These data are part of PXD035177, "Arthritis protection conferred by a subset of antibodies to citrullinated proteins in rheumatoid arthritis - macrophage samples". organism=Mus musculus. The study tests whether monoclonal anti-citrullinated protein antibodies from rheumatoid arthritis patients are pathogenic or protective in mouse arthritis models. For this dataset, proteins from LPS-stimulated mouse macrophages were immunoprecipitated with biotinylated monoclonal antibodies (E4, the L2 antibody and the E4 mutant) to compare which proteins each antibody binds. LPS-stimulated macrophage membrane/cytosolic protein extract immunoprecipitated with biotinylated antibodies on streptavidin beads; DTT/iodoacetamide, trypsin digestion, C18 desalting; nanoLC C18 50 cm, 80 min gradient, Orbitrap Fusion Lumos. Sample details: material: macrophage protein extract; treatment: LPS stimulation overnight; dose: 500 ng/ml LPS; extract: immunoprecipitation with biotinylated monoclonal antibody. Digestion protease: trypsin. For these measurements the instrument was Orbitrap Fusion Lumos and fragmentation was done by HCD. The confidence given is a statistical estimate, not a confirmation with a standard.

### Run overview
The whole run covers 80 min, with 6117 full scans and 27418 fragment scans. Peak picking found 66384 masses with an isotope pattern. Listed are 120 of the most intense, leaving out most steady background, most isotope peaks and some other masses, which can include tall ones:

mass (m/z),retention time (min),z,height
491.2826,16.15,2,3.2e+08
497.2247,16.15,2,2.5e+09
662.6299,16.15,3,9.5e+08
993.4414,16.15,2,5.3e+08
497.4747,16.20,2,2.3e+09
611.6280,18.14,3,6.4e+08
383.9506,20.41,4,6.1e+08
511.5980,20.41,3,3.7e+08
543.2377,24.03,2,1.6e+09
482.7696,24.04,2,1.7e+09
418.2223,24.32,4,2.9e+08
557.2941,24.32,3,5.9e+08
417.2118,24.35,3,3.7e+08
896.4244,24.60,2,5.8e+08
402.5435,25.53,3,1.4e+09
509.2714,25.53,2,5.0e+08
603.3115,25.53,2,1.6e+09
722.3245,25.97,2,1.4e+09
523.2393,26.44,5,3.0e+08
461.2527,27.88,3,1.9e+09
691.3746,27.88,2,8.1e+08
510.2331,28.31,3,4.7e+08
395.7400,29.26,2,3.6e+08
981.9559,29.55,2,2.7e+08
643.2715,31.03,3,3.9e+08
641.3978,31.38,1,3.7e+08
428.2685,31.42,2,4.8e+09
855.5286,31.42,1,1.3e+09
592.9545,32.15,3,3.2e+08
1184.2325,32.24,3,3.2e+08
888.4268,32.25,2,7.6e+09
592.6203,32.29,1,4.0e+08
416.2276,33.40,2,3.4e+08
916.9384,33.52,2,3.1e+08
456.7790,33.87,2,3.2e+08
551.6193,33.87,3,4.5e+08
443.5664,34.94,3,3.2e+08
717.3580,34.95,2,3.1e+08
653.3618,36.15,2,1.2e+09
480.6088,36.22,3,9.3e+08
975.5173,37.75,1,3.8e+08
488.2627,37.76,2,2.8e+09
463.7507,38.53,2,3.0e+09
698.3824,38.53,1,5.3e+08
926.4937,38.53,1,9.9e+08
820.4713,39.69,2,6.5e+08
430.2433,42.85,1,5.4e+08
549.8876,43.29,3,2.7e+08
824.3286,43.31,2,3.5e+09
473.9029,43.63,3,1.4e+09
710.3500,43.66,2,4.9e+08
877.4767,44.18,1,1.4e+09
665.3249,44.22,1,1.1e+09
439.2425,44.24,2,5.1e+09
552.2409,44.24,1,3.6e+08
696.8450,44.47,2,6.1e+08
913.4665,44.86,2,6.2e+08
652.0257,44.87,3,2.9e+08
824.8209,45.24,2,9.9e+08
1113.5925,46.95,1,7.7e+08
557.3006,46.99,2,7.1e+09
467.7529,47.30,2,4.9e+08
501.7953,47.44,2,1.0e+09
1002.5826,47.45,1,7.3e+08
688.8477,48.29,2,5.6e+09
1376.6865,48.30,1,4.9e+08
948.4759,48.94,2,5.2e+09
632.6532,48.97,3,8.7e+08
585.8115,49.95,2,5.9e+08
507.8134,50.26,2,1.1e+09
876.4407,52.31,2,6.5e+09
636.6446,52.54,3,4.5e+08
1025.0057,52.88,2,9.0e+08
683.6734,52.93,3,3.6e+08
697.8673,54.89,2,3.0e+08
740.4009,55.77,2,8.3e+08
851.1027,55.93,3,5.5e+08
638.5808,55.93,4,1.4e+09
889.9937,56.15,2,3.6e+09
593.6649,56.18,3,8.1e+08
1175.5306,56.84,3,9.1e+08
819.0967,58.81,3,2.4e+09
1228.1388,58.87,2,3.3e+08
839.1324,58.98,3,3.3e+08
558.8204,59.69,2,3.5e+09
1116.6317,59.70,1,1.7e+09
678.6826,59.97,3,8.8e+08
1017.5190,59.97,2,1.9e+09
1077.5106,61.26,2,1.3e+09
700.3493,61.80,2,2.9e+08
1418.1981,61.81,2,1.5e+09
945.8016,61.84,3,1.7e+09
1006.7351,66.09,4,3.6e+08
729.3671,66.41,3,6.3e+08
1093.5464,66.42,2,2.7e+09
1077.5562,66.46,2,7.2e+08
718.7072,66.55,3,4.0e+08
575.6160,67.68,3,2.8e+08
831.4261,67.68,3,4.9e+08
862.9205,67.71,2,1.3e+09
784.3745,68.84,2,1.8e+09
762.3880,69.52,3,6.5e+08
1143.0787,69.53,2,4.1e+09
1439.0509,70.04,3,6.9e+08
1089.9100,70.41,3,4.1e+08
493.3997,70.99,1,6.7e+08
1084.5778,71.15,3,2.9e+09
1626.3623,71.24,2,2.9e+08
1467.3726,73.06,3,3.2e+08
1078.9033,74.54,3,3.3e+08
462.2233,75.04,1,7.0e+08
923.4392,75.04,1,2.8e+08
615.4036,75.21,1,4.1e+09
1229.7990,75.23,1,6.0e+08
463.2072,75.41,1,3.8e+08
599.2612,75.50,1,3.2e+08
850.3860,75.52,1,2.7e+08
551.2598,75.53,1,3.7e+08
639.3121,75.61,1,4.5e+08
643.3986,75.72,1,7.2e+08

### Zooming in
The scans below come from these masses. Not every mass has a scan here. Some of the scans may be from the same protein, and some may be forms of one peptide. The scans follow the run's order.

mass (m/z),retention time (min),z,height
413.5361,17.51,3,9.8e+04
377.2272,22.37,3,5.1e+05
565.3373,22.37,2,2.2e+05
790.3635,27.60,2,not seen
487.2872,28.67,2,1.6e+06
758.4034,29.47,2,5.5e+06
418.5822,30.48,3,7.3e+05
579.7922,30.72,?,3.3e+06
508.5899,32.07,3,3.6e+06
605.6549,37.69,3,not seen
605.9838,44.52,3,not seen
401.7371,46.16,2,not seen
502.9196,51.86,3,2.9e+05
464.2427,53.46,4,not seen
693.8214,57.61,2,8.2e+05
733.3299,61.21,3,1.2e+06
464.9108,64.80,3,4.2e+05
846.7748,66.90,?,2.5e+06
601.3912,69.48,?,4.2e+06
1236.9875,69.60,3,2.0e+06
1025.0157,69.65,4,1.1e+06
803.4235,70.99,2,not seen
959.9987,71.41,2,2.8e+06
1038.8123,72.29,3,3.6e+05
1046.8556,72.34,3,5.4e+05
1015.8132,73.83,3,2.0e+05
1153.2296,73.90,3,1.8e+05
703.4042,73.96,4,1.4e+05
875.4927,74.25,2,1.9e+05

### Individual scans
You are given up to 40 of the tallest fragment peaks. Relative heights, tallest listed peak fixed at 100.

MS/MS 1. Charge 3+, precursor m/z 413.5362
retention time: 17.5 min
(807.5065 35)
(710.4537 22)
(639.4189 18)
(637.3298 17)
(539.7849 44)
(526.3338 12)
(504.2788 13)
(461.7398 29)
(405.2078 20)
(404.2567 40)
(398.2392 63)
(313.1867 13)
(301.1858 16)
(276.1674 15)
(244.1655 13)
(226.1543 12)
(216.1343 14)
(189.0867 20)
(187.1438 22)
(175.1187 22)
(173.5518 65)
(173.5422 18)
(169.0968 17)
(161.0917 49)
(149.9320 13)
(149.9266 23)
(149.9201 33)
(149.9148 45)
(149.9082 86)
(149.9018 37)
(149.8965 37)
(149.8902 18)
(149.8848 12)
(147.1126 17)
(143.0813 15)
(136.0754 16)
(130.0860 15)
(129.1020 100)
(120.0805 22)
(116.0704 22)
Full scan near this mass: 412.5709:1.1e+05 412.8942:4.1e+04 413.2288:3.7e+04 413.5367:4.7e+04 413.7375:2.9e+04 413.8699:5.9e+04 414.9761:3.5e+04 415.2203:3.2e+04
Putative peptide: C[Carbamidomethyl]GVERPYTTR
Reliability: highly likely, 90%
Lower-ranked matches: n/a
Protein: Dedicator of cytokinesis protein 10 (Dock10, Q8BZN6)
Explained peaks:
- 539.7849: y9^2
- 461.7398: y7^2
- 175.1187: y1
- 637.3298: y5
- 136.0754: Y immonium
- 276.1674: y2

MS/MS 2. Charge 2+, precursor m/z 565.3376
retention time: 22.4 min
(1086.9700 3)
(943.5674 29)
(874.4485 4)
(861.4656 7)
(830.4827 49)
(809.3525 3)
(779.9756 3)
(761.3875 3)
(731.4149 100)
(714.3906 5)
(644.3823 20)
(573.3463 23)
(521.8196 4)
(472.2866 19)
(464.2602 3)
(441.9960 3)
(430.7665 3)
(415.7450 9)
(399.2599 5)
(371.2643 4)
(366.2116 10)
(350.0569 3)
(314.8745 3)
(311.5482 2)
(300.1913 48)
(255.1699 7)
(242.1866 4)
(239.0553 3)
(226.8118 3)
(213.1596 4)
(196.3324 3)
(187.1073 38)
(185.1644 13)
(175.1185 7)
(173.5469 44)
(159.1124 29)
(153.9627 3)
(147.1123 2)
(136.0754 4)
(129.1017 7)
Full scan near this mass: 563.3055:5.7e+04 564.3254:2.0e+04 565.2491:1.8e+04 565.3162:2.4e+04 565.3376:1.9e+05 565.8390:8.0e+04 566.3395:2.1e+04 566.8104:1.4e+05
Putative peptide: SVLVSAGNVKR
Reliability: almost certain, 99%
Lower-ranked matches: n/a
Protein: Cytoplasmic dynein 1 heavy chain 1 (Dync1h1, Q9JHU4)
Explained peaks:
- 731.4149: y7
- 830.4827: y8
- 300.1913: b3
- 187.1073: b2
- 159.1124: a2
- 943.5674: y9
- 573.3463: y5
- 644.3823: y6
- 472.2866: y9^2
- 185.1644: int. VL-CO
- 366.2116: y7^2
- 415.7450: y8^2
- 175.1185: y1
- 399.2599: b4
- 714.3906: y7-NH3
- 371.2643: a4
- 213.1596: int. VL
- 521.8196: y10^2

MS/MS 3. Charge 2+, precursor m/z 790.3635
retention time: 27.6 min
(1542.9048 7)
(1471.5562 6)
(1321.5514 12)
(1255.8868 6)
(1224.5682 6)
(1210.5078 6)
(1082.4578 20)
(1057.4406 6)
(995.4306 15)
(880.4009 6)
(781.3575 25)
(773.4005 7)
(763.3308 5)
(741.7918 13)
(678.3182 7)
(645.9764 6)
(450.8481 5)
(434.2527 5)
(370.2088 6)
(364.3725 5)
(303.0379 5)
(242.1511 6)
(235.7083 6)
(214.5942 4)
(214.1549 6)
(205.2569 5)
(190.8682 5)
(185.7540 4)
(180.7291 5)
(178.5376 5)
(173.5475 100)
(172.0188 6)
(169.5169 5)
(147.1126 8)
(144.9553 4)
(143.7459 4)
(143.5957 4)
Putative peptide: QLQQSDC[Carbamidomethyl]QNSLMK
Reliability: almost certain, 99%
Lower-ranked matches: n/a
Protein: Dedicator of cytokinesis protein 10 (Dock10, Q8BZN6)
Explained peaks:
- 781.3575: precursor-H2O^2
- 1082.4578: y9
- 995.4306: y8
- 1321.5514: y11-NH3
- 147.1126: y1
- 370.2088: b3
- 1210.5078: y10
- 214.1549: a2
- 880.4009: y7
- 242.1511: b2

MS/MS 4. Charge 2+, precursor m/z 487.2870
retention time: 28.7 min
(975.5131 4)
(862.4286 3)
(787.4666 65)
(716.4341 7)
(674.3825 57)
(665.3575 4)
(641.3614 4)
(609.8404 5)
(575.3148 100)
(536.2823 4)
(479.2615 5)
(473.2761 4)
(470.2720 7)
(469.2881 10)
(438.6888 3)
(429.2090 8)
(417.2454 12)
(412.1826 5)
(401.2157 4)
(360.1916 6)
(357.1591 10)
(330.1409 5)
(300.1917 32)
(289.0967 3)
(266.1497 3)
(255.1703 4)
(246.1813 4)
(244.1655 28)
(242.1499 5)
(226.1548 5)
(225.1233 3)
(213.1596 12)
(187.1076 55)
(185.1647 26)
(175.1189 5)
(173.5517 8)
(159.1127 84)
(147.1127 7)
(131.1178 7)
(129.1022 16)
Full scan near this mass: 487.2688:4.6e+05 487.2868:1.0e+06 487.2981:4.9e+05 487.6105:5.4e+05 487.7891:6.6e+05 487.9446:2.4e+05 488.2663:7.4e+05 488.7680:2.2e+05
Against scan 2, the neutral mass is about 156.10 Da lighter. The peaks in common include that scan's b2 and b3. Moved by the same mass: that scan's y5 to 417.2454 (y4 here), y7 to 575.3148 (y6 here), y8 to 674.3825 (y7 here), y9 to 787.4666 (y8 here).
Putative peptide: SVLVSAGNVK
Reliability: almost certain, 99%
Lower-ranked matches: n/a
Protein: Cytoplasmic dynein 1 heavy chain 1 (Dync1h1, Q9JHU4)
Explained peaks:
- 575.3148: y6
- 159.1127: a2
- 787.4666: y8
- 674.3825: y7
- 187.1076: b2
- 300.1917: b3
- 185.1647: int. VL-CO
- 129.1022: y1-H2O
- 213.1596: int. VL
- 417.2454: y4
- 147.1127: y1
- 330.1409: int. SAGN
- 246.1813: y2

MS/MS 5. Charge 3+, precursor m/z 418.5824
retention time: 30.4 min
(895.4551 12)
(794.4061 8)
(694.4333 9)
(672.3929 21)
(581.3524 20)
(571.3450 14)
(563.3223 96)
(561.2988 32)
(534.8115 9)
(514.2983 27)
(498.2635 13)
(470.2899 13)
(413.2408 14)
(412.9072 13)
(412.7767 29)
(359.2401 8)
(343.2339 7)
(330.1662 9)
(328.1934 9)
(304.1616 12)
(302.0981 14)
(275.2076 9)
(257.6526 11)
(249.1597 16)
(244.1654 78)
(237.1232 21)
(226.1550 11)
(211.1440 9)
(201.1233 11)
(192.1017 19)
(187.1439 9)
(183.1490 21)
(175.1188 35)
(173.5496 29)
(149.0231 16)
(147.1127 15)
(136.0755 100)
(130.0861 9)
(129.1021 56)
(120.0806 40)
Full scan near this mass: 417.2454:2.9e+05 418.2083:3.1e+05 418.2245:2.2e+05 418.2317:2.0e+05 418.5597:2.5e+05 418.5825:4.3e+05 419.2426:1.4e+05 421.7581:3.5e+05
Putative peptide: KGEDILGPLRR
Reliability: almost certain, 99%
Lower-ranked matches: n/a
Protein: Methionine--tRNA ligase, cytoplasmic (Mars1, Q68FL6)
Explained peaks:
- 563.3223: y10^2
- 175.1188: y1
- 412.7767: y7^2
- 581.3524: y5-NH3
- 302.0981: int. GED
- 413.2408: precursor-NH3^3 isotope
- 412.9072: precursor-NH3^3
- 470.2899: y8^2
- 694.4333: y6-NH3
- 534.8115: y9^2

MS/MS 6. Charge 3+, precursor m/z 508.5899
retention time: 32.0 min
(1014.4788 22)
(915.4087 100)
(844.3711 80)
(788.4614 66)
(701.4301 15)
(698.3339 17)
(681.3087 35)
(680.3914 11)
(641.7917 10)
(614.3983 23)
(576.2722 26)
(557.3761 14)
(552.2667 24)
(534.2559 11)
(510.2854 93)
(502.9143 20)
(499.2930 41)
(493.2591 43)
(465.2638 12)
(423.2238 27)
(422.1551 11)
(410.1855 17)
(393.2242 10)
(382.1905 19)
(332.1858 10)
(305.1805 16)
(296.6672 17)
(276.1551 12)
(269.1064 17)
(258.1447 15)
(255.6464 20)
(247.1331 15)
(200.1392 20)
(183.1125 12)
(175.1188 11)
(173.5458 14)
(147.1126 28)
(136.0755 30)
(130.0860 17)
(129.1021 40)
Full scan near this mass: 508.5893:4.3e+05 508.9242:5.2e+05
Putative peptide: KLMHVAYEEFEK
Reliability: almost certain, 99%
Lower-ranked matches: n/a
Protein: Cytoplasmic dynein 1 heavy chain 1 (Dync1h1, Q9JHU4)
Explained peaks:
- 915.4087: y7
- 510.2854: b4
- 844.3711: y6
- 493.2591: b4-NH3
- 129.1021: y1-H2O
- 681.3087: y5
- 136.0755: Y immonium
- 147.1126: y1
- 423.2238: y3
- 576.2722: y9^2
- 552.2667: y4
- 1014.4788: y8
- 255.6464: b4^2
- 502.9143: precursor-NH3^3
- 382.1905: int. LMH
- 269.1064: int. MH
- 296.6672: b5-NH3^2
- 130.0860: y1-NH3
- 698.3339: y11^2
- 305.1805: b5^2
- 258.1447: y2-H2O
- 247.1331: b4-NH3^2
- 276.1551: y2
- 680.3914: b6
- 534.2559: y4-H2O
- 422.1551: int. YEE
- 332.1858: b6-NH3^2
- 641.7917: y10^2

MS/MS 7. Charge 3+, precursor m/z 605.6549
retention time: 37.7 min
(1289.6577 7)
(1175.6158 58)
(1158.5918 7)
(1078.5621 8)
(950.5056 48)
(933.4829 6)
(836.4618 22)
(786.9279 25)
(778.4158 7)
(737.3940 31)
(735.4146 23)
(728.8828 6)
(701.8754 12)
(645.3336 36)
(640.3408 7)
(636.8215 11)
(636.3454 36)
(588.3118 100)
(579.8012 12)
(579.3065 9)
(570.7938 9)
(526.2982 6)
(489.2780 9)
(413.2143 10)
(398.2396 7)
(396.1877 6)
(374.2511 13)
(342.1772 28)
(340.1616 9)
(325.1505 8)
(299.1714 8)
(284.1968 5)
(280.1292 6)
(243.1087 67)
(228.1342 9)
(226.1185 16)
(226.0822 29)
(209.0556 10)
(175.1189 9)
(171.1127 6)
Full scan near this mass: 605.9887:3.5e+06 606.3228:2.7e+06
Putative peptide: NQVALNPQNTVFDAKR
Reliability: almost certain, 99%
Lower-ranked matches: n/a
Protein: Heat shock 70 kDa protein 1A (Hspa1a, Q61696) (or a close relative)
Explained peaks:
- 588.3118: y10^2
- 243.1087: b2
- 1175.6158: y10
- 950.5056: y8
- 636.3454: y5
- 645.3336: y11^2
- 737.3940: b7
- 226.0822: b2-NH3
- 342.1772: b3
- 786.9279: y14^2
- 735.4146: y6
- 836.4618: y7
- 226.1185: int. PQ
- 374.2511: y3
- 579.8012: y10-NH3^2
- 701.8754: y12^2
- 636.8215: y11-NH3^2
- 413.2143: b4
- 175.1189: y1
- 340.1616: int. NPQ
- 489.2780: y4
- 228.1342: int. QV
- 579.3065: y10-H2O^2
- 1078.5621: y9
- 325.1505: b3-NH3
- 299.1714: int. QVA
- 1289.6577: y11
- 398.2396: int. VALN
- 640.3408: b6
- 778.4158: y14-NH3^2
- 1158.5918: y10-NH3
- 933.4829: y8-NH3
- 396.1877: b4-NH3
- 728.8828: y13-NH3^2
- 171.1127: int. VA
- 526.2982: b5
- 284.1968: int. VAL

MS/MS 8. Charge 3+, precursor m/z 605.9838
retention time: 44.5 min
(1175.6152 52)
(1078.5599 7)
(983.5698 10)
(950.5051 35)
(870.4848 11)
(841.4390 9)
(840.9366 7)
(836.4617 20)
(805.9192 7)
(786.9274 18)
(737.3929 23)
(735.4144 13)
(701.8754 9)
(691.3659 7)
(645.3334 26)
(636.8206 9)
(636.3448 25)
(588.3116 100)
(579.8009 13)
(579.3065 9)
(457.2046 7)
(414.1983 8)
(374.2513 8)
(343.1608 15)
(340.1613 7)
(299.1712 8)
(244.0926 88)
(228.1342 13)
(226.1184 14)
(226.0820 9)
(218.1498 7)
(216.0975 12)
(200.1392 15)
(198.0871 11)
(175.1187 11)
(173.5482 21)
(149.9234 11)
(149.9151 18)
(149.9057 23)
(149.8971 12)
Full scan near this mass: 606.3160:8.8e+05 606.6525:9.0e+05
Relative to scan 7, the neutral mass is about 0.99 Da heavier. Recurring here: that scan's y7, y8, y9, y10, y10^2, y11^2, y12^2 and y14^2. Shifted by that mass: that scan's b2 to 244.0926, b3 to 343.1608, b4 to 414.1983.
Putative peptide: N[Deamidated]QVALNPQNTVFDAKR
Reliability: more likely than not, 75%
Lower-ranked matches: NQ[Deamidated]VALNPQNTVFDAKR, less likely, 25%
Too few site-determining ions to place the modification firmly.
Protein: Heat shock 70 kDa protein 1A (Hspa1a, Q61696) (or a close relative)
Explained peaks (top candidate):
- 588.3116: y10^2
- 244.0926: b2
- 1175.6152: y10
- 950.5051: y8
- 645.3334: y11^2
- 636.3448: y5
- 737.3929: y13^2
- 836.4617: y7
- 786.9274: y14^2
- 200.1392: int. AK
- 343.1608: b3
- 226.1184: int. PQ
- 579.8009: y10-NH3^2
- 735.4144: y6
- 228.1342: int. QV
- 216.0975: a2
- 175.1187: y1
- 701.8754: y12^2
- 636.8206: y11-NH3^2
- 579.3065: y10-H2O^2
- 226.0820: b2-H2O
- 374.2513: y3
- 414.1983: b4
- 299.1712: int. QVA
- 340.1613: int. NPQ
- 1078.5599: y9

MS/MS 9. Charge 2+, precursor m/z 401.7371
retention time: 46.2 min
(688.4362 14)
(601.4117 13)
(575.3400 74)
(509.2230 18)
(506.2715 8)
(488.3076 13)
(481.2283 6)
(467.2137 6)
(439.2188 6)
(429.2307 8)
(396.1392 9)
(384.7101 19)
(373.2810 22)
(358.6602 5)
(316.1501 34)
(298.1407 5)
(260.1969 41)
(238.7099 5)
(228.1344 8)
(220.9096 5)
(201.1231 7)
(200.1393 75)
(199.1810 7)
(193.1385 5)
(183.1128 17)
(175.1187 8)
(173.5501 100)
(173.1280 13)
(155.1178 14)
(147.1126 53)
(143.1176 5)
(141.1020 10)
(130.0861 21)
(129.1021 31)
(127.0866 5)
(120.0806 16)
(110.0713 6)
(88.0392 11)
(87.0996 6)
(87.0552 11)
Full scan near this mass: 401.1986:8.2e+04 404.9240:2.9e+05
Putative peptide: NLSDLLK
Reliability: almost certain, 98%
Lower-ranked matches: n/a
Protein: Dedicator of cytokinesis protein 10 (Dock10, Q8BZN6) (or a close relative)
Explained peaks:
- 200.1393: a2
- 575.3400: y5
- 147.1126: y1
- 260.1969: y2
- 316.1501: int. LSD
- 129.1021: y1-H2O
- 373.2810: y3
- 130.0861: y1-NH3
- 183.1128: int. LS-H2O
- 488.3076: y4
- 173.1280: int. LS-CO
- 87.0552: a1
- 88.0392: D immonium
- 228.1344: b2
- 201.1231: int. LS
- 298.1407: b3-NH3

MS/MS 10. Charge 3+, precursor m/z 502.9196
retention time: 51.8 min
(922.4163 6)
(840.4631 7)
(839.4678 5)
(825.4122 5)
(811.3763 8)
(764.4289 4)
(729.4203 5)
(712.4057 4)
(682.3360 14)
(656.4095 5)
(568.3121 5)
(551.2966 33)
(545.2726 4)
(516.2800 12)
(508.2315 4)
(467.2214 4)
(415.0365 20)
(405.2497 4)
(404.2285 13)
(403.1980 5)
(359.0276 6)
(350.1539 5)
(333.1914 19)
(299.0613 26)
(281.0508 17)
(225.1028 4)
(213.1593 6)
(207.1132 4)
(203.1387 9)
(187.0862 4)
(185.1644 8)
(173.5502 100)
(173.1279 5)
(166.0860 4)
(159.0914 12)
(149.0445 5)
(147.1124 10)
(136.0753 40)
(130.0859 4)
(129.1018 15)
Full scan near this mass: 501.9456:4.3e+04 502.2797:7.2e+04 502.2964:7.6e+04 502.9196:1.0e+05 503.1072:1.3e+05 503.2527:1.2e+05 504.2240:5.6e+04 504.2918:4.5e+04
Putative peptide: YKLYQEMFAWK
Reliability: almost certain, 99%
Lower-ranked matches: n/a
Protein: Cytoplasmic dynein 1 heavy chain 1 (Dync1h1, Q9JHU4)
Explained peaks:
- 136.0753: Y immonium
- 551.2966: y4
- 333.1914: y2
- 129.1018: y1-H2O
- 682.3360: y5
- 404.2285: y3
- 159.0914: W immonium
- 147.1124: y1
- 811.3763: y6
- 922.4163: y7-NH3
- 350.1539: int. MFA
- 825.4122: b6
- 568.3121: b4
- 130.0859: y1-NH3
- 405.2497: b3

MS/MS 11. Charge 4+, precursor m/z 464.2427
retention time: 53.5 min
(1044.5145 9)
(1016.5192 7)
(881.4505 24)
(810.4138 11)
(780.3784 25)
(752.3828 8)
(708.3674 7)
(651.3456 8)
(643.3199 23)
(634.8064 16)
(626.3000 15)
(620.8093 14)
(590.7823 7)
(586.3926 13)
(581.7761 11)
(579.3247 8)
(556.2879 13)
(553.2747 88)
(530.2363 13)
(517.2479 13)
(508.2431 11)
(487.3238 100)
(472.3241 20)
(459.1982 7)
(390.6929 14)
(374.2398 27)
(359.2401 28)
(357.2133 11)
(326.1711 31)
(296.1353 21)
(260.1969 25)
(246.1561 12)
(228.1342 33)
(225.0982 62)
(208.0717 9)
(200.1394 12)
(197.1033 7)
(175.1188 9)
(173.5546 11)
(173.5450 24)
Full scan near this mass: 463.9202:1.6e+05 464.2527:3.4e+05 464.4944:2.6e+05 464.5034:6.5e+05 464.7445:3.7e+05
Putative peptide: GMLHQDHITFAMLLAR
Reliability: almost certain, 99%
Lower-ranked matches: n/a
Protein: Cytoplasmic dynein 1 heavy chain 1 (Dync1h1, Q9JHU4)
Explained peaks:
- 359.2401: y3
- 472.3241: y4
- 626.3000: b11^2
- 517.2479: b9^2
- 246.1561: y2
- 508.2431: b9-H2O^2
- 581.7761: b10-H2O^2
- 175.1188: y1
- 590.7823: b10^2
Apparently also in the isolation window: SHAYAIHPLDYVLNLK/4 at m/z 464.25, with b2 225.0982, y2 260.1969, b3 296.1353, y3 374.2398, b4 459.1982, y4 487.3238, b5 530.2363, y5 586.3926, b6 643.3199, b7 780.3784

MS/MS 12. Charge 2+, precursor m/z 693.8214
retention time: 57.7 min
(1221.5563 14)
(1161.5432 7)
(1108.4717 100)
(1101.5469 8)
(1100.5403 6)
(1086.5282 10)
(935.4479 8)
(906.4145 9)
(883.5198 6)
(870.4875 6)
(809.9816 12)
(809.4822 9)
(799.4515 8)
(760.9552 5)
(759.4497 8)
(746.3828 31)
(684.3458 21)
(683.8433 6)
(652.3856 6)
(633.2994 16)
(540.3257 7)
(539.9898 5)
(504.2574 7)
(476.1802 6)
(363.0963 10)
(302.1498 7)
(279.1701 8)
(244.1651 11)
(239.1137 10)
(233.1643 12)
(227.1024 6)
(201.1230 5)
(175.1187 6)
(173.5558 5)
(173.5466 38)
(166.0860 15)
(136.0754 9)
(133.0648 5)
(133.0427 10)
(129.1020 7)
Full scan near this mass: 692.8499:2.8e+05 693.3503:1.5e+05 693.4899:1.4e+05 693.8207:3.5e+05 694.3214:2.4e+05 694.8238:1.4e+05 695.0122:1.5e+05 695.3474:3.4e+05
Putative peptide: ARFEELC[Carbamidomethyl]SDLF
Reliability: almost certain, 99%
Lower-ranked matches: n/a
Protein: Heat shock 70 kDa protein 1A (Hspa1a, Q61696) (or a close relative)
Explained peaks:
- 1108.4717: b9
- 746.3828: b6
- 633.2994: b5
- 166.0860: y1
- 1221.5563: b10
- 363.0963: int. C[Carbamidomethyl]SD
- 133.0427: C(cam) immonium
- 906.4145: b7
- 279.1701: y2
- 504.2574: b4
- 476.1802: int. LC[Carbamidomethyl]SD

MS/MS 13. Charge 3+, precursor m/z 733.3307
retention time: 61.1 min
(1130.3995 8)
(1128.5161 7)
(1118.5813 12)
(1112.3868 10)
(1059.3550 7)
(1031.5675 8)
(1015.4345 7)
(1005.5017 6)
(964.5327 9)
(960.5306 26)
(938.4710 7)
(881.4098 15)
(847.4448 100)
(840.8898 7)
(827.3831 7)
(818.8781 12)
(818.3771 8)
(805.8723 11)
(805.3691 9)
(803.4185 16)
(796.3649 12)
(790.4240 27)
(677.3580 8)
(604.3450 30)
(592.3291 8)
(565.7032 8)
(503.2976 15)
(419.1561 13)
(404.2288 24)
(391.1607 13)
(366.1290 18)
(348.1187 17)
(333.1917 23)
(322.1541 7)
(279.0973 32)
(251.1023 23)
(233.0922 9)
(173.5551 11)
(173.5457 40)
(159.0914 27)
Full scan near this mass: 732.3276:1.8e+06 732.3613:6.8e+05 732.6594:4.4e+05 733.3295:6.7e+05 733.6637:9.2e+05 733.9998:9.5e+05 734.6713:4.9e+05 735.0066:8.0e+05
Putative peptide: unidentified

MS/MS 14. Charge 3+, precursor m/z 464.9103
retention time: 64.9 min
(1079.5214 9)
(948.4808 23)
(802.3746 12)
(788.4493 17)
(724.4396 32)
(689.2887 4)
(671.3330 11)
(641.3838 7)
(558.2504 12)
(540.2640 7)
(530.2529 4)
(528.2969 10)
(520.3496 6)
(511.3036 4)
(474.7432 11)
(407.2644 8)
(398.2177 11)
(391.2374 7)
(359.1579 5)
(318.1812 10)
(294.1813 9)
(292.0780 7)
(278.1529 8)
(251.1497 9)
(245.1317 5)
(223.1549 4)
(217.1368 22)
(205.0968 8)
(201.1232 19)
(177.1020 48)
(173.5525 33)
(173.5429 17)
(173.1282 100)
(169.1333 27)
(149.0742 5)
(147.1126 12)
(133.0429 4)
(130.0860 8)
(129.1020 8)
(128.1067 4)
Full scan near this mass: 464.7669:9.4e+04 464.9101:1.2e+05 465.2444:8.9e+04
Putative peptide: SLLMC[Carbamidomethyl]FLHIMK
Reliability: almost certain, 99%
Lower-ranked matches: n/a
Protein: Dedicator of cytokinesis protein 10 (Dock10, Q8BZN6)
Explained peaks:
- 173.1282: a2
- 948.4808: y7
- 217.1368: int. LM-CO
- 201.1232: b2
- 788.4493: y6
- 558.2504: int. C[Carbamidomethyl]FLH
- 147.1126: y1
- 398.2177: int. FLH
- 474.7432: y7^2
- 528.2969: y4
- 251.1497: int. LH
- 1079.5214: y8
- 130.0860: y1-NH3
- 278.1529: y2
- 129.1020: y1-H2O
- 391.2374: y3
- 540.2640: y8^2
- 292.0780: int. MC[Carbamidomethyl]
- 641.3838: y5
- 245.1317: int. LM
- 133.0429: C(cam) immonium
- 223.1549: int. LH-CO
- 511.3036: int. FLHI

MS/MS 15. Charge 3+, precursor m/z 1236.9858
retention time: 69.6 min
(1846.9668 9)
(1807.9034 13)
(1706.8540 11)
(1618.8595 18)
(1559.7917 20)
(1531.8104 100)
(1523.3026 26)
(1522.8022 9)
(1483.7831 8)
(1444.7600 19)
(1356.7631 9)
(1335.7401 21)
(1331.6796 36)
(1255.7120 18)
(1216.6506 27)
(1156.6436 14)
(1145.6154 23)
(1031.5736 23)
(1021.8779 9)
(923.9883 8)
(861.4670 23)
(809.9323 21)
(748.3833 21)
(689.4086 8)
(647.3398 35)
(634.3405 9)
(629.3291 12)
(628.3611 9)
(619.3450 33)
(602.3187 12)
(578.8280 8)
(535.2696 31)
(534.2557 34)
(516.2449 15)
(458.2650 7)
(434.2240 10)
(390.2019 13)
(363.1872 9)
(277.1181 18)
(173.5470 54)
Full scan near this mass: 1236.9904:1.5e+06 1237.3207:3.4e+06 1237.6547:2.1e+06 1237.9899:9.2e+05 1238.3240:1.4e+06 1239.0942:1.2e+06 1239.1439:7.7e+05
Putative peptide: FELSGIPPAPR[Methyl]GVPQIEVTFDIDANGILNVTATDK
Reliability: more likely than not, 80%
Lower-ranked matches: n/a
Protein: Heat shock 70 kDa protein 1A (Hspa1a, Q61696) (or a close relative), if the peptide is right
Explained peaks:
- 1531.8104: y29^2
- 1331.6796: y13
- 647.3398: b6
- 534.2557: b5
- 619.3450: a6
- 535.2696: y5
- 1216.6506: y12
- 1523.3026: y29-NH3^2
- 1031.5736: y10
- 861.4670: y8
- 1145.6154: y11
- 1335.7401: b13
- 748.3833: y7
- 1559.7917: y15
- 1444.7600: y14
- 277.1181: b2
- 516.2449: b5-H2O
- 1807.9034: y17
- 390.2019: b3
- 629.3291: b6-H2O
- 1706.8540: y16
- 434.2240: y4
- 1522.8022: y29-H2O^2
- 363.1872: y3
- 634.3405: y6

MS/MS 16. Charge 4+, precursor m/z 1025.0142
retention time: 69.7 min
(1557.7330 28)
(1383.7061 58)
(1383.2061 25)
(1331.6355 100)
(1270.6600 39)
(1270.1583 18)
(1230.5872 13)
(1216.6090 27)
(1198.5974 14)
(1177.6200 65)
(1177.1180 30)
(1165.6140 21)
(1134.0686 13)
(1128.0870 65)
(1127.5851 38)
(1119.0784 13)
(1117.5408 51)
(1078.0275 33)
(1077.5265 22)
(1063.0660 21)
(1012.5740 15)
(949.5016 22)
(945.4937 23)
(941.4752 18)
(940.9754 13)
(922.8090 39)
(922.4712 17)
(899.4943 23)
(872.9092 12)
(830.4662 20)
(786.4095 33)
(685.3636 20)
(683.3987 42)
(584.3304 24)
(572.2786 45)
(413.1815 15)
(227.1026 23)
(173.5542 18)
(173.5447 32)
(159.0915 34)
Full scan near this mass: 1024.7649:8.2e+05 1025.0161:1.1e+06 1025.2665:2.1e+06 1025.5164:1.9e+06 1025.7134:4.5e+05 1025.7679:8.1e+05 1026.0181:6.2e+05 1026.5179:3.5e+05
Putative peptide: RQWIVFDGDVDPEWVENLNSVLDDNKLLTLPNGER with an M+1 precursor
Reliability: almost certain, 99%
Lower-ranked matches: n/a
Protein: Cytoplasmic dynein 1 heavy chain 1 (Dync1h1, Q9JHU4)
Explained peaks:
- 1331.6355: b11
- 1177.6200: y21^2 isotope
- 1128.0870: y20^2 isotope
- 1383.7061: y24^2 isotope
- 1117.5408: b9
- 572.2786: y5
- 683.3987: b5
- 922.8090: y24^3 isotope
- 1270.6600: y22^2 isotope
- 1127.5851: y20^2
- 159.0915: W immonium
- 786.4095: y7
- 1177.1180: y21^2
- 1557.7330: b13
- 1216.6090: b10
- 1383.2061: y24^2
- 584.3304: b4
- 899.4943: y8
- 945.4937: b7
- 227.1026: int. PE
- 949.5016: y17^2
- 1063.0660: y19^2
- 830.4662: b6
- 685.3636: y6
- 1270.1583: y22^2
- 922.4712: y24^3
- 1012.5740: y9
- 413.1815: int. PEW
- 1198.5974: b10-H2O
- 1119.0784: y20-NH3^2

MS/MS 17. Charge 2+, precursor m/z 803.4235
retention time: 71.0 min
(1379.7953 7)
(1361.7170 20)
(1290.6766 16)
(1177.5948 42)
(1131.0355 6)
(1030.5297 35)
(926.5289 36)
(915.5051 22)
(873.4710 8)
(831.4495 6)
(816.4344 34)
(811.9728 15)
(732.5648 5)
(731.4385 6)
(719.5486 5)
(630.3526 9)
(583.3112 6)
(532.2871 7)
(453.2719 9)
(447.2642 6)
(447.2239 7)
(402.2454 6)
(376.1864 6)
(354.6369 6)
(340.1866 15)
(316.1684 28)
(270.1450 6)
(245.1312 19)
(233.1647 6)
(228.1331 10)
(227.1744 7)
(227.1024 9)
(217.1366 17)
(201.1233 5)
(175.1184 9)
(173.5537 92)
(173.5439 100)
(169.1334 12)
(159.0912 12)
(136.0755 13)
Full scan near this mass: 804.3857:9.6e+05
Putative peptide: IMALFDVWIDVQR
Reliability: almost certain, 99%
Lower-ranked matches: n/a
Protein: Cytoplasmic dynein 1 heavy chain 1 (Dync1h1, Q9JHU4)
Explained peaks:
- 1177.5948: y9
- 1030.5297: y8
- 816.4344: y6
- 316.1684: b3
- 915.5051: y7
- 1361.7170: y11
- 245.1312: b2
- 217.1366: a2
- 1290.6766: y10
- 159.0912: W immonium
- 630.3526: y5
- 175.1184: y1
- 447.2239: int. ALFD
- 402.2454: y3
- 376.1864: int. LFD

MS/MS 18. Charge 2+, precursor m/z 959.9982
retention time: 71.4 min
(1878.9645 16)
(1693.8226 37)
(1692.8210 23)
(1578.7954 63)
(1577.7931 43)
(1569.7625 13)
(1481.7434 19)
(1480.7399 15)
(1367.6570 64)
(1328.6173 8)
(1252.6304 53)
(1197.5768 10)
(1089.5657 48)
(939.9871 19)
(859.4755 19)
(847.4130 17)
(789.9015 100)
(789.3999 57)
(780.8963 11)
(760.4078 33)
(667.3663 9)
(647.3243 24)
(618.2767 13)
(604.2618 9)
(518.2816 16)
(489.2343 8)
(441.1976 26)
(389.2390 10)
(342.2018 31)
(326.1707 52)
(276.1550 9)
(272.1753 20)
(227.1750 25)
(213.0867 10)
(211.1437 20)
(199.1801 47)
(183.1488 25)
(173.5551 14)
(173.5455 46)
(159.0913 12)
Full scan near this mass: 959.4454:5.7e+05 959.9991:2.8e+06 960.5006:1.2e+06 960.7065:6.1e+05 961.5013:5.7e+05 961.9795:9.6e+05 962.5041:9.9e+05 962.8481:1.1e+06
Putative peptide: LLDPLDYETVIEELEK
Reliability: almost certain, 99%
Lower-ranked matches: n/a
Protein: Dedicator of cytokinesis protein 10 (Dock10, Q8BZN6)
Explained peaks:
- 789.9015: y13^2 isotope
- 1367.6570: y11
- 1578.7954: y13 isotope
- 789.3999: y13^2
- 1252.6304: y10
- 326.1707: int. LDP
- 1089.5657: y9
- 199.1801: a2
- 1577.7931: y13
- 1693.8226: y14 isotope
- 760.4078: y6
- 342.2018: b3
- 441.1976: int. DPLD
- 183.1488: int. PL-CO
- 227.1750: b2
- 647.3243: y5
- 1692.8210: y14
- 211.1437: int. PL
- 1481.7434: y12 isotope
- 859.4755: y7
- 518.2816: y4
- 1480.7399: y12
- 618.2767: int. PLDYE
- 213.0867: int. DP
- 389.2390: y3
- 667.3663: b6
- 276.1550: y2
- 489.2343: int. PLDY

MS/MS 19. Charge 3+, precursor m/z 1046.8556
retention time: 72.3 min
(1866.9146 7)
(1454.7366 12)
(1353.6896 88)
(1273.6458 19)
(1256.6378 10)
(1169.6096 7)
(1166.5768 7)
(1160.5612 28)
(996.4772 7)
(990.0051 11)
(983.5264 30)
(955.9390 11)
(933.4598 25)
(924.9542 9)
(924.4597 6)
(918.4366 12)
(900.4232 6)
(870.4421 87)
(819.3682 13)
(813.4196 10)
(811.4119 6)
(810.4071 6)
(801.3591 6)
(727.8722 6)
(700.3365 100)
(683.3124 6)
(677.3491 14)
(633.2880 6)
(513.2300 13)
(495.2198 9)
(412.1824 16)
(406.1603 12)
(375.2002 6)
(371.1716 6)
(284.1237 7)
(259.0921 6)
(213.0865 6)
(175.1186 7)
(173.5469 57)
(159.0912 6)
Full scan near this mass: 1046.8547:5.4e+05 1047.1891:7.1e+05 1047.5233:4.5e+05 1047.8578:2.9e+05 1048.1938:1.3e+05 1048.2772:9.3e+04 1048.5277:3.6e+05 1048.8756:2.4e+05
Putative peptide: EEFVQWVELLPDAQTPSWLGLPNNAER
Reliability: almost certain, 99%
Lower-ranked matches: n/a
Protein: Cytoplasmic dynein 1 heavy chain 1 (Dync1h1, Q9JHU4)
Explained peaks:
- 700.3365: y6
- 1353.6896: y12
- 870.4421: y8
- 983.5264: y9
- 1160.5612: b9
- 933.4598: y17^2
- 1273.6458: b10
- 412.1824: int. PDAQ
- 677.3491: y12^2
- 513.2300: int. PDAQT
- 819.3682: b6
- 1454.7366: y13
- 406.1603: b3
- 918.4366: b7
- 990.0051: y18^2
- 1256.6378: y11
- 813.4196: y7
- 924.9542: y17-NH3^2
- 1169.6096: y10
- 175.1186: y1
- 284.1237: int. PDA
- 159.0912: W immonium
- 213.0865: int. PD
- 259.0921: b2
- 633.2880: b5
- 371.1716: int. PSW
- 727.8722: y13^2
- 375.2002: y3
- 801.3591: b6-H2O
- 924.4597: y17-H2O^2
- 683.3124: y6-NH3
- 900.4232: b7-H2O

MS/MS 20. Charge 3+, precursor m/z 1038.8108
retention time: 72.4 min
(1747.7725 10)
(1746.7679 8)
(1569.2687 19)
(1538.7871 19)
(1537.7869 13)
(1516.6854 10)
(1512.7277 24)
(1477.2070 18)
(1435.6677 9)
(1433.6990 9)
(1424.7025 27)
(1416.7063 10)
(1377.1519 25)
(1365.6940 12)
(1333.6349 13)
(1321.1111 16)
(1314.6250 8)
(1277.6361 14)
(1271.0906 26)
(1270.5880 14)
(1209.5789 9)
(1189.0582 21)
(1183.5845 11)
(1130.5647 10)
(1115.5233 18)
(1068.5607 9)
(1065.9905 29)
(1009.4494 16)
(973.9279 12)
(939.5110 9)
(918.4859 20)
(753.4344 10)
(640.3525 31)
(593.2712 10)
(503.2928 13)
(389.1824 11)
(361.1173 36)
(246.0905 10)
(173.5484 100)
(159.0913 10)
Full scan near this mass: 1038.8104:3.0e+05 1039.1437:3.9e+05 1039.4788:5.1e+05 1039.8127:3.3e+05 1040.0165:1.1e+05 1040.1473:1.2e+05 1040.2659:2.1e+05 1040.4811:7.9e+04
Putative peptide: MNDLTYFVLAAETESDMDEWIHTLNR
Reliability: almost certain, 99%
Lower-ranked matches: n/a
Protein: Dedicator of cytokinesis protein 10 (Dock10, Q8BZN6)
Explained peaks:
- 361.1173: b3
- 640.3525: y5
- 1065.9905: y18^2
- 1271.0906: y21^2 isotope
- 1189.0582: y20^2
- 1115.5233: y19^2
- 1009.4494: y17^2
- 1321.1111: y22^2
- 1270.5880: y21^2
- 503.2928: y4
- 973.9279: y16^2
- 1183.5845: y9
- 246.0905: b2
- 1747.7725: y14 isotope
- 1516.6854: y12
- 159.0913: W immonium
- 753.4344: y6
- 1068.5607: y8
- 939.5110: y7
- 1314.6250: y10
- 1746.7679: y14

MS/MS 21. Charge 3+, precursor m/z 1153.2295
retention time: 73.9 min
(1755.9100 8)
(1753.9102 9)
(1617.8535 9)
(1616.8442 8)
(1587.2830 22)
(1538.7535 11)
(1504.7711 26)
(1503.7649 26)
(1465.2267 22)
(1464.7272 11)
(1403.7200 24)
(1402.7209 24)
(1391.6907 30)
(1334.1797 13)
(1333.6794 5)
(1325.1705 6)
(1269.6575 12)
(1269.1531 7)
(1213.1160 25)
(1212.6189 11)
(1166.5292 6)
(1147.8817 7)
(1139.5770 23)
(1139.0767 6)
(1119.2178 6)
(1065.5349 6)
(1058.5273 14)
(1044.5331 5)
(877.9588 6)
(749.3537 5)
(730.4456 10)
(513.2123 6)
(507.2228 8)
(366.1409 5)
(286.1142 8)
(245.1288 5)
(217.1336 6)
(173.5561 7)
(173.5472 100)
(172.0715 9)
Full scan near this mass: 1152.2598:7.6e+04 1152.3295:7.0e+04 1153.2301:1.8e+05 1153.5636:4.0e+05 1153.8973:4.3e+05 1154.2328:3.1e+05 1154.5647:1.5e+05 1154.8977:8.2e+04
Putative peptide: GNNPFFDELFFYNVHITPSELMDEIISIR
Reliability: highly likely, 90%
Lower-ranked matches: n/a
Protein: Myoferlin (Myof, Q69ZN7)
Explained peaks:
- 1504.7711: y13 isotope
- 1503.7649: y13
- 1213.1160: y20^2 isotope
- 1403.7200: y12 isotope
- 1402.7209: y12
- 1465.2267: y24^2 isotope
- 1334.1797: y22^2 isotope
- 1269.6575: y21^2 isotope
- 1212.6189: y20^2
- 1464.7272: y24^2
- 730.4456: y6
- 1753.9102: y15
- 172.0715: b2
- 1617.8535: y14 isotope
- 507.2228: int. PFFD
- 1616.8442: y14
- 286.1142: b3
- 1269.1531: y21^2
- 1325.1705: y22-NH3^2
- 513.2123: b5-NH3
- 1139.0767: y19^2
- 1065.5349: y18^2
- 366.1409: b4-NH3
- 1333.6794: y22^2
- 749.3537: int. PFFDEL

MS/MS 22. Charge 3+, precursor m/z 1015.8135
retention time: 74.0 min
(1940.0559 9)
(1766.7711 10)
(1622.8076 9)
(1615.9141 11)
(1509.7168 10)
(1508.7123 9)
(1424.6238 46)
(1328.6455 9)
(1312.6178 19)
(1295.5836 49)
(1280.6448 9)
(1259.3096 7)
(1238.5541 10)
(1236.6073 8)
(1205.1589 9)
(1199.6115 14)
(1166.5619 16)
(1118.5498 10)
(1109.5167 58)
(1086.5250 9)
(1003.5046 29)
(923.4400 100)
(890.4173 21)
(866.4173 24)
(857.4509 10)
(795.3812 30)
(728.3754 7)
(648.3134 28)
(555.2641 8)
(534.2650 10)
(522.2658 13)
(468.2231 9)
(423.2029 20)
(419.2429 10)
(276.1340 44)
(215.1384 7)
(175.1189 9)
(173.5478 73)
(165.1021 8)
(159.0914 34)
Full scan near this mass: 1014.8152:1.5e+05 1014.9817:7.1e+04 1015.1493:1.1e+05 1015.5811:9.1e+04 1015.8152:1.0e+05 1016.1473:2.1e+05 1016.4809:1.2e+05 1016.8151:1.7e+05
Putative peptide: FQFPPSWLYIDNIEGEWGAFNDIMR
Reliability: almost certain, 99%
Lower-ranked matches: n/a
Protein: Cytoplasmic dynein 1 heavy chain 1 (Dync1h1, Q9JHU4)
Explained peaks:
- 923.4400: y8
- 1109.5167: y9
- 1295.5836: y11
- 1424.6238: y12
- 276.1340: b2
- 159.0914: W immonium
- 795.3812: y6
- 1003.5046: b8
- 648.3134: y5
- 866.4173: y7
- 890.4173: b7
- 423.2029: b3
- 1166.5619: b9
- 419.2429: y3
- 1766.7711: y15
- 534.2650: y4
- 1509.7168: b12 isotope
- 1238.5541: y10
- 175.1189: y1
- 468.2231: int. PPSW
- 1508.7123: b12
- 555.2641: y9^2

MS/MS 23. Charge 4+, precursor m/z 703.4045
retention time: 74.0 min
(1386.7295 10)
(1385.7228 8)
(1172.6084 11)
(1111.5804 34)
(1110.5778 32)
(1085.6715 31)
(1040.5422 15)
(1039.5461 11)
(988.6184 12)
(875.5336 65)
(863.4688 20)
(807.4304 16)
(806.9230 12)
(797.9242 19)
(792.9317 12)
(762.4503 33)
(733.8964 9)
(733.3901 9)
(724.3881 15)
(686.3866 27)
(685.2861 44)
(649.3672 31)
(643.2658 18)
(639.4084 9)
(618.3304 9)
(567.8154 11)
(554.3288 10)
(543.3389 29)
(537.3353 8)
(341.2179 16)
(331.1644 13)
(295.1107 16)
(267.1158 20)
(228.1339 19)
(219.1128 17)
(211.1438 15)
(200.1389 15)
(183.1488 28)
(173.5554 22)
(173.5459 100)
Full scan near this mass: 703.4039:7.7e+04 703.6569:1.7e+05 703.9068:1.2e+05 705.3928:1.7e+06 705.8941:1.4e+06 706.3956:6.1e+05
Putative peptide: NLLNVDKIHSIMSFLPIILNQLFK
Reliability: highly likely, 90%
Lower-ranked matches: n/a
Protein: Dedicator of cytokinesis protein 10 (Dock10, Q8BZN6)
Explained peaks:
- 875.5336: y7
- 762.4503: y6
- 1085.6715: y9
- 649.3672: y5
- 543.3389: y9^2
- 183.1488: int. LP-CO
- 863.4688: b15^2
- 228.1339: b2
- 797.9242: b14-H2O^2
- 807.4304: b14^2 isotope
- 341.2179: b3
- 200.1389: a2
- 211.1438: int. LP
- 724.3881: b13-H2O^2
- 806.9230: b14^2
- 988.6184: y8
- 567.8154: b10^2
- 554.3288: b5
- 733.8964: b13^2 isotope
- 733.3901: b13^2

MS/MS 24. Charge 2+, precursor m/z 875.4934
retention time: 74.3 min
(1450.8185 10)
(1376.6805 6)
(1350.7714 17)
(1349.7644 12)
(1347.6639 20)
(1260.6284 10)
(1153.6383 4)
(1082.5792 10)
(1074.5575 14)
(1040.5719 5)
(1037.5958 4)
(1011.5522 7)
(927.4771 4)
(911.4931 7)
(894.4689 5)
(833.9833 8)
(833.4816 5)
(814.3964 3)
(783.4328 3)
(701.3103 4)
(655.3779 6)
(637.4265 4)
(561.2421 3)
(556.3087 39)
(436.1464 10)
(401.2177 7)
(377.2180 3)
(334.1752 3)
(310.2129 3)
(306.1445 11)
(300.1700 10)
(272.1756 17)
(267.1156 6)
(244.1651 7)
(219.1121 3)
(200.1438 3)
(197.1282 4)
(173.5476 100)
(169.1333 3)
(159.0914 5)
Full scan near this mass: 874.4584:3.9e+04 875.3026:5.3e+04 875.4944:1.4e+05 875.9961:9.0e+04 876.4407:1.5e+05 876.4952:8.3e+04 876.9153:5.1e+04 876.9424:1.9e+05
Putative peptide: WITPVLLLIDFYEK
Reliability: almost certain, 99%
Lower-ranked matches: n/a
Protein: E3 ubiquitin-protein ligase HUWE1 (Huwe1, Q7TMY8)
Explained peaks:
- 272.1756: a2
- 1350.7714: y11 isotope
- 1349.7644: y11
- 300.1700: b2
- 1450.8185: y12
- 401.2177: b3
- 1040.5719: y8
- 159.0914: W immonium
- 927.4771: y7
- 1153.6383: y9
- 701.3103: y5
- 814.3964: y6
- 310.2129: int. PVL

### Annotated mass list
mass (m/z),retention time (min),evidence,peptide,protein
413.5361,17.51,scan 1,C[Carbamidomethyl]GVERPYTTR,Dock10
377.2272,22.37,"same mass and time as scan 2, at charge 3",SVLVSAGNVKR,Dync1h1
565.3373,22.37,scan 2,SVLVSAGNVKR,Dync1h1
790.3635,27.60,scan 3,QLQQSDC[Carbamidomethyl]QNSLMK,Dock10
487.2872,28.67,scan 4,SVLVSAGNVK,Dync1h1
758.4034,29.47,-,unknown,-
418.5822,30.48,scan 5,KGEDILGPLRR,Mars1
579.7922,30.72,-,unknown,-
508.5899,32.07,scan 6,KLMHVAYEEFEK,Dync1h1
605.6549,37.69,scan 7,NQVALNPQNTVFDAKR,Hspa1a (or a close relative)
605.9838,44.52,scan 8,N[Deamidated]QVALNPQNTVFDAKR (site uncertain),Hspa1a (or a close relative)
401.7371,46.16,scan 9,NLSDLLK,Dock10 (or a close relative)
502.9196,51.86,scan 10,YKLYQEMFAWK,Dync1h1
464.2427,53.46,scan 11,GMLHQDHITFAMLLAR,Dync1h1
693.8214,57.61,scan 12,ARFEELC[Carbamidomethyl]SDLF,Hspa1a (or a close relative)
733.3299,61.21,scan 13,unknown,-
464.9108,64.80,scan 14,SLLMC[Carbamidomethyl]FLHIMK,Dock10
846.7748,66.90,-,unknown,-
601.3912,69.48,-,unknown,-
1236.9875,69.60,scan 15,FELSGIPPAPR[Methyl]GVPQIEVTFDIDANGILNVTATDK (uncertain),"Hspa1a (or a close relative), if the peptide is right"
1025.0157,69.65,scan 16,RQWIVFDGDVDPEWVENLNSVLDDNKLLTLPNGER with an M+1 precursor,Dync1h1
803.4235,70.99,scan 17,IMALFDVWIDVQR,Dync1h1
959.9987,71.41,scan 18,LLDPLDYETVIEELEK,Dock10
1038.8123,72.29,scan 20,MNDLTYFVLAAETESDMDEWIHTLNR,Dock10
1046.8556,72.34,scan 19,EEFVQWVELLPDAQTPSWLGLPNNAER,Dync1h1
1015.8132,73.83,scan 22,FQFPPSWLYIDNIEGEWGAFNDIMR,Dync1h1
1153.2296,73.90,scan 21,GNNPFFDELFFYNVHITPSELMDEIISIR,Myof
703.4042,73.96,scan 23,NLLNVDKIHSIMSFLPIILNQLFK,Dock10
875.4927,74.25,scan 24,WITPVLLLIDFYEK,Huwe1

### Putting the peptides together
- Scans 1, 3, 9, 14, 18, 20 and 23: 7 peptides of Dedicator of cytokinesis protein 10 (Dock10, Q8BZN6). These scans cover residues 47-62, 262-287, 888-911, 970-976, 1336-1346, 1504-1516 and 2158-2167 of its 2187 residues. 1 of the peptides could also come from a close relative.
- Scans 2, 4, 6, 10, 11, 16, 17, 19 and 22: 9 peptides of Cytoplasmic dynein 1 heavy chain 1 (Dync1h1, Q9JHU4). These scans cover residues 398-409, 978-988, 1200-1224, 1528-1540, 2093-2103, 2296-2330, 3872-3887 and 4301-4327 of its 4644 residues.
- Scans 7, 8 and 12: 2 peptides of Heat shock 70 kDa protein 1A (Hspa1a, Q61696). These scans cover residues 57-72 and 300-310 of its 641 residues. Each could also come from a close relative. Scan 15 may belong here too.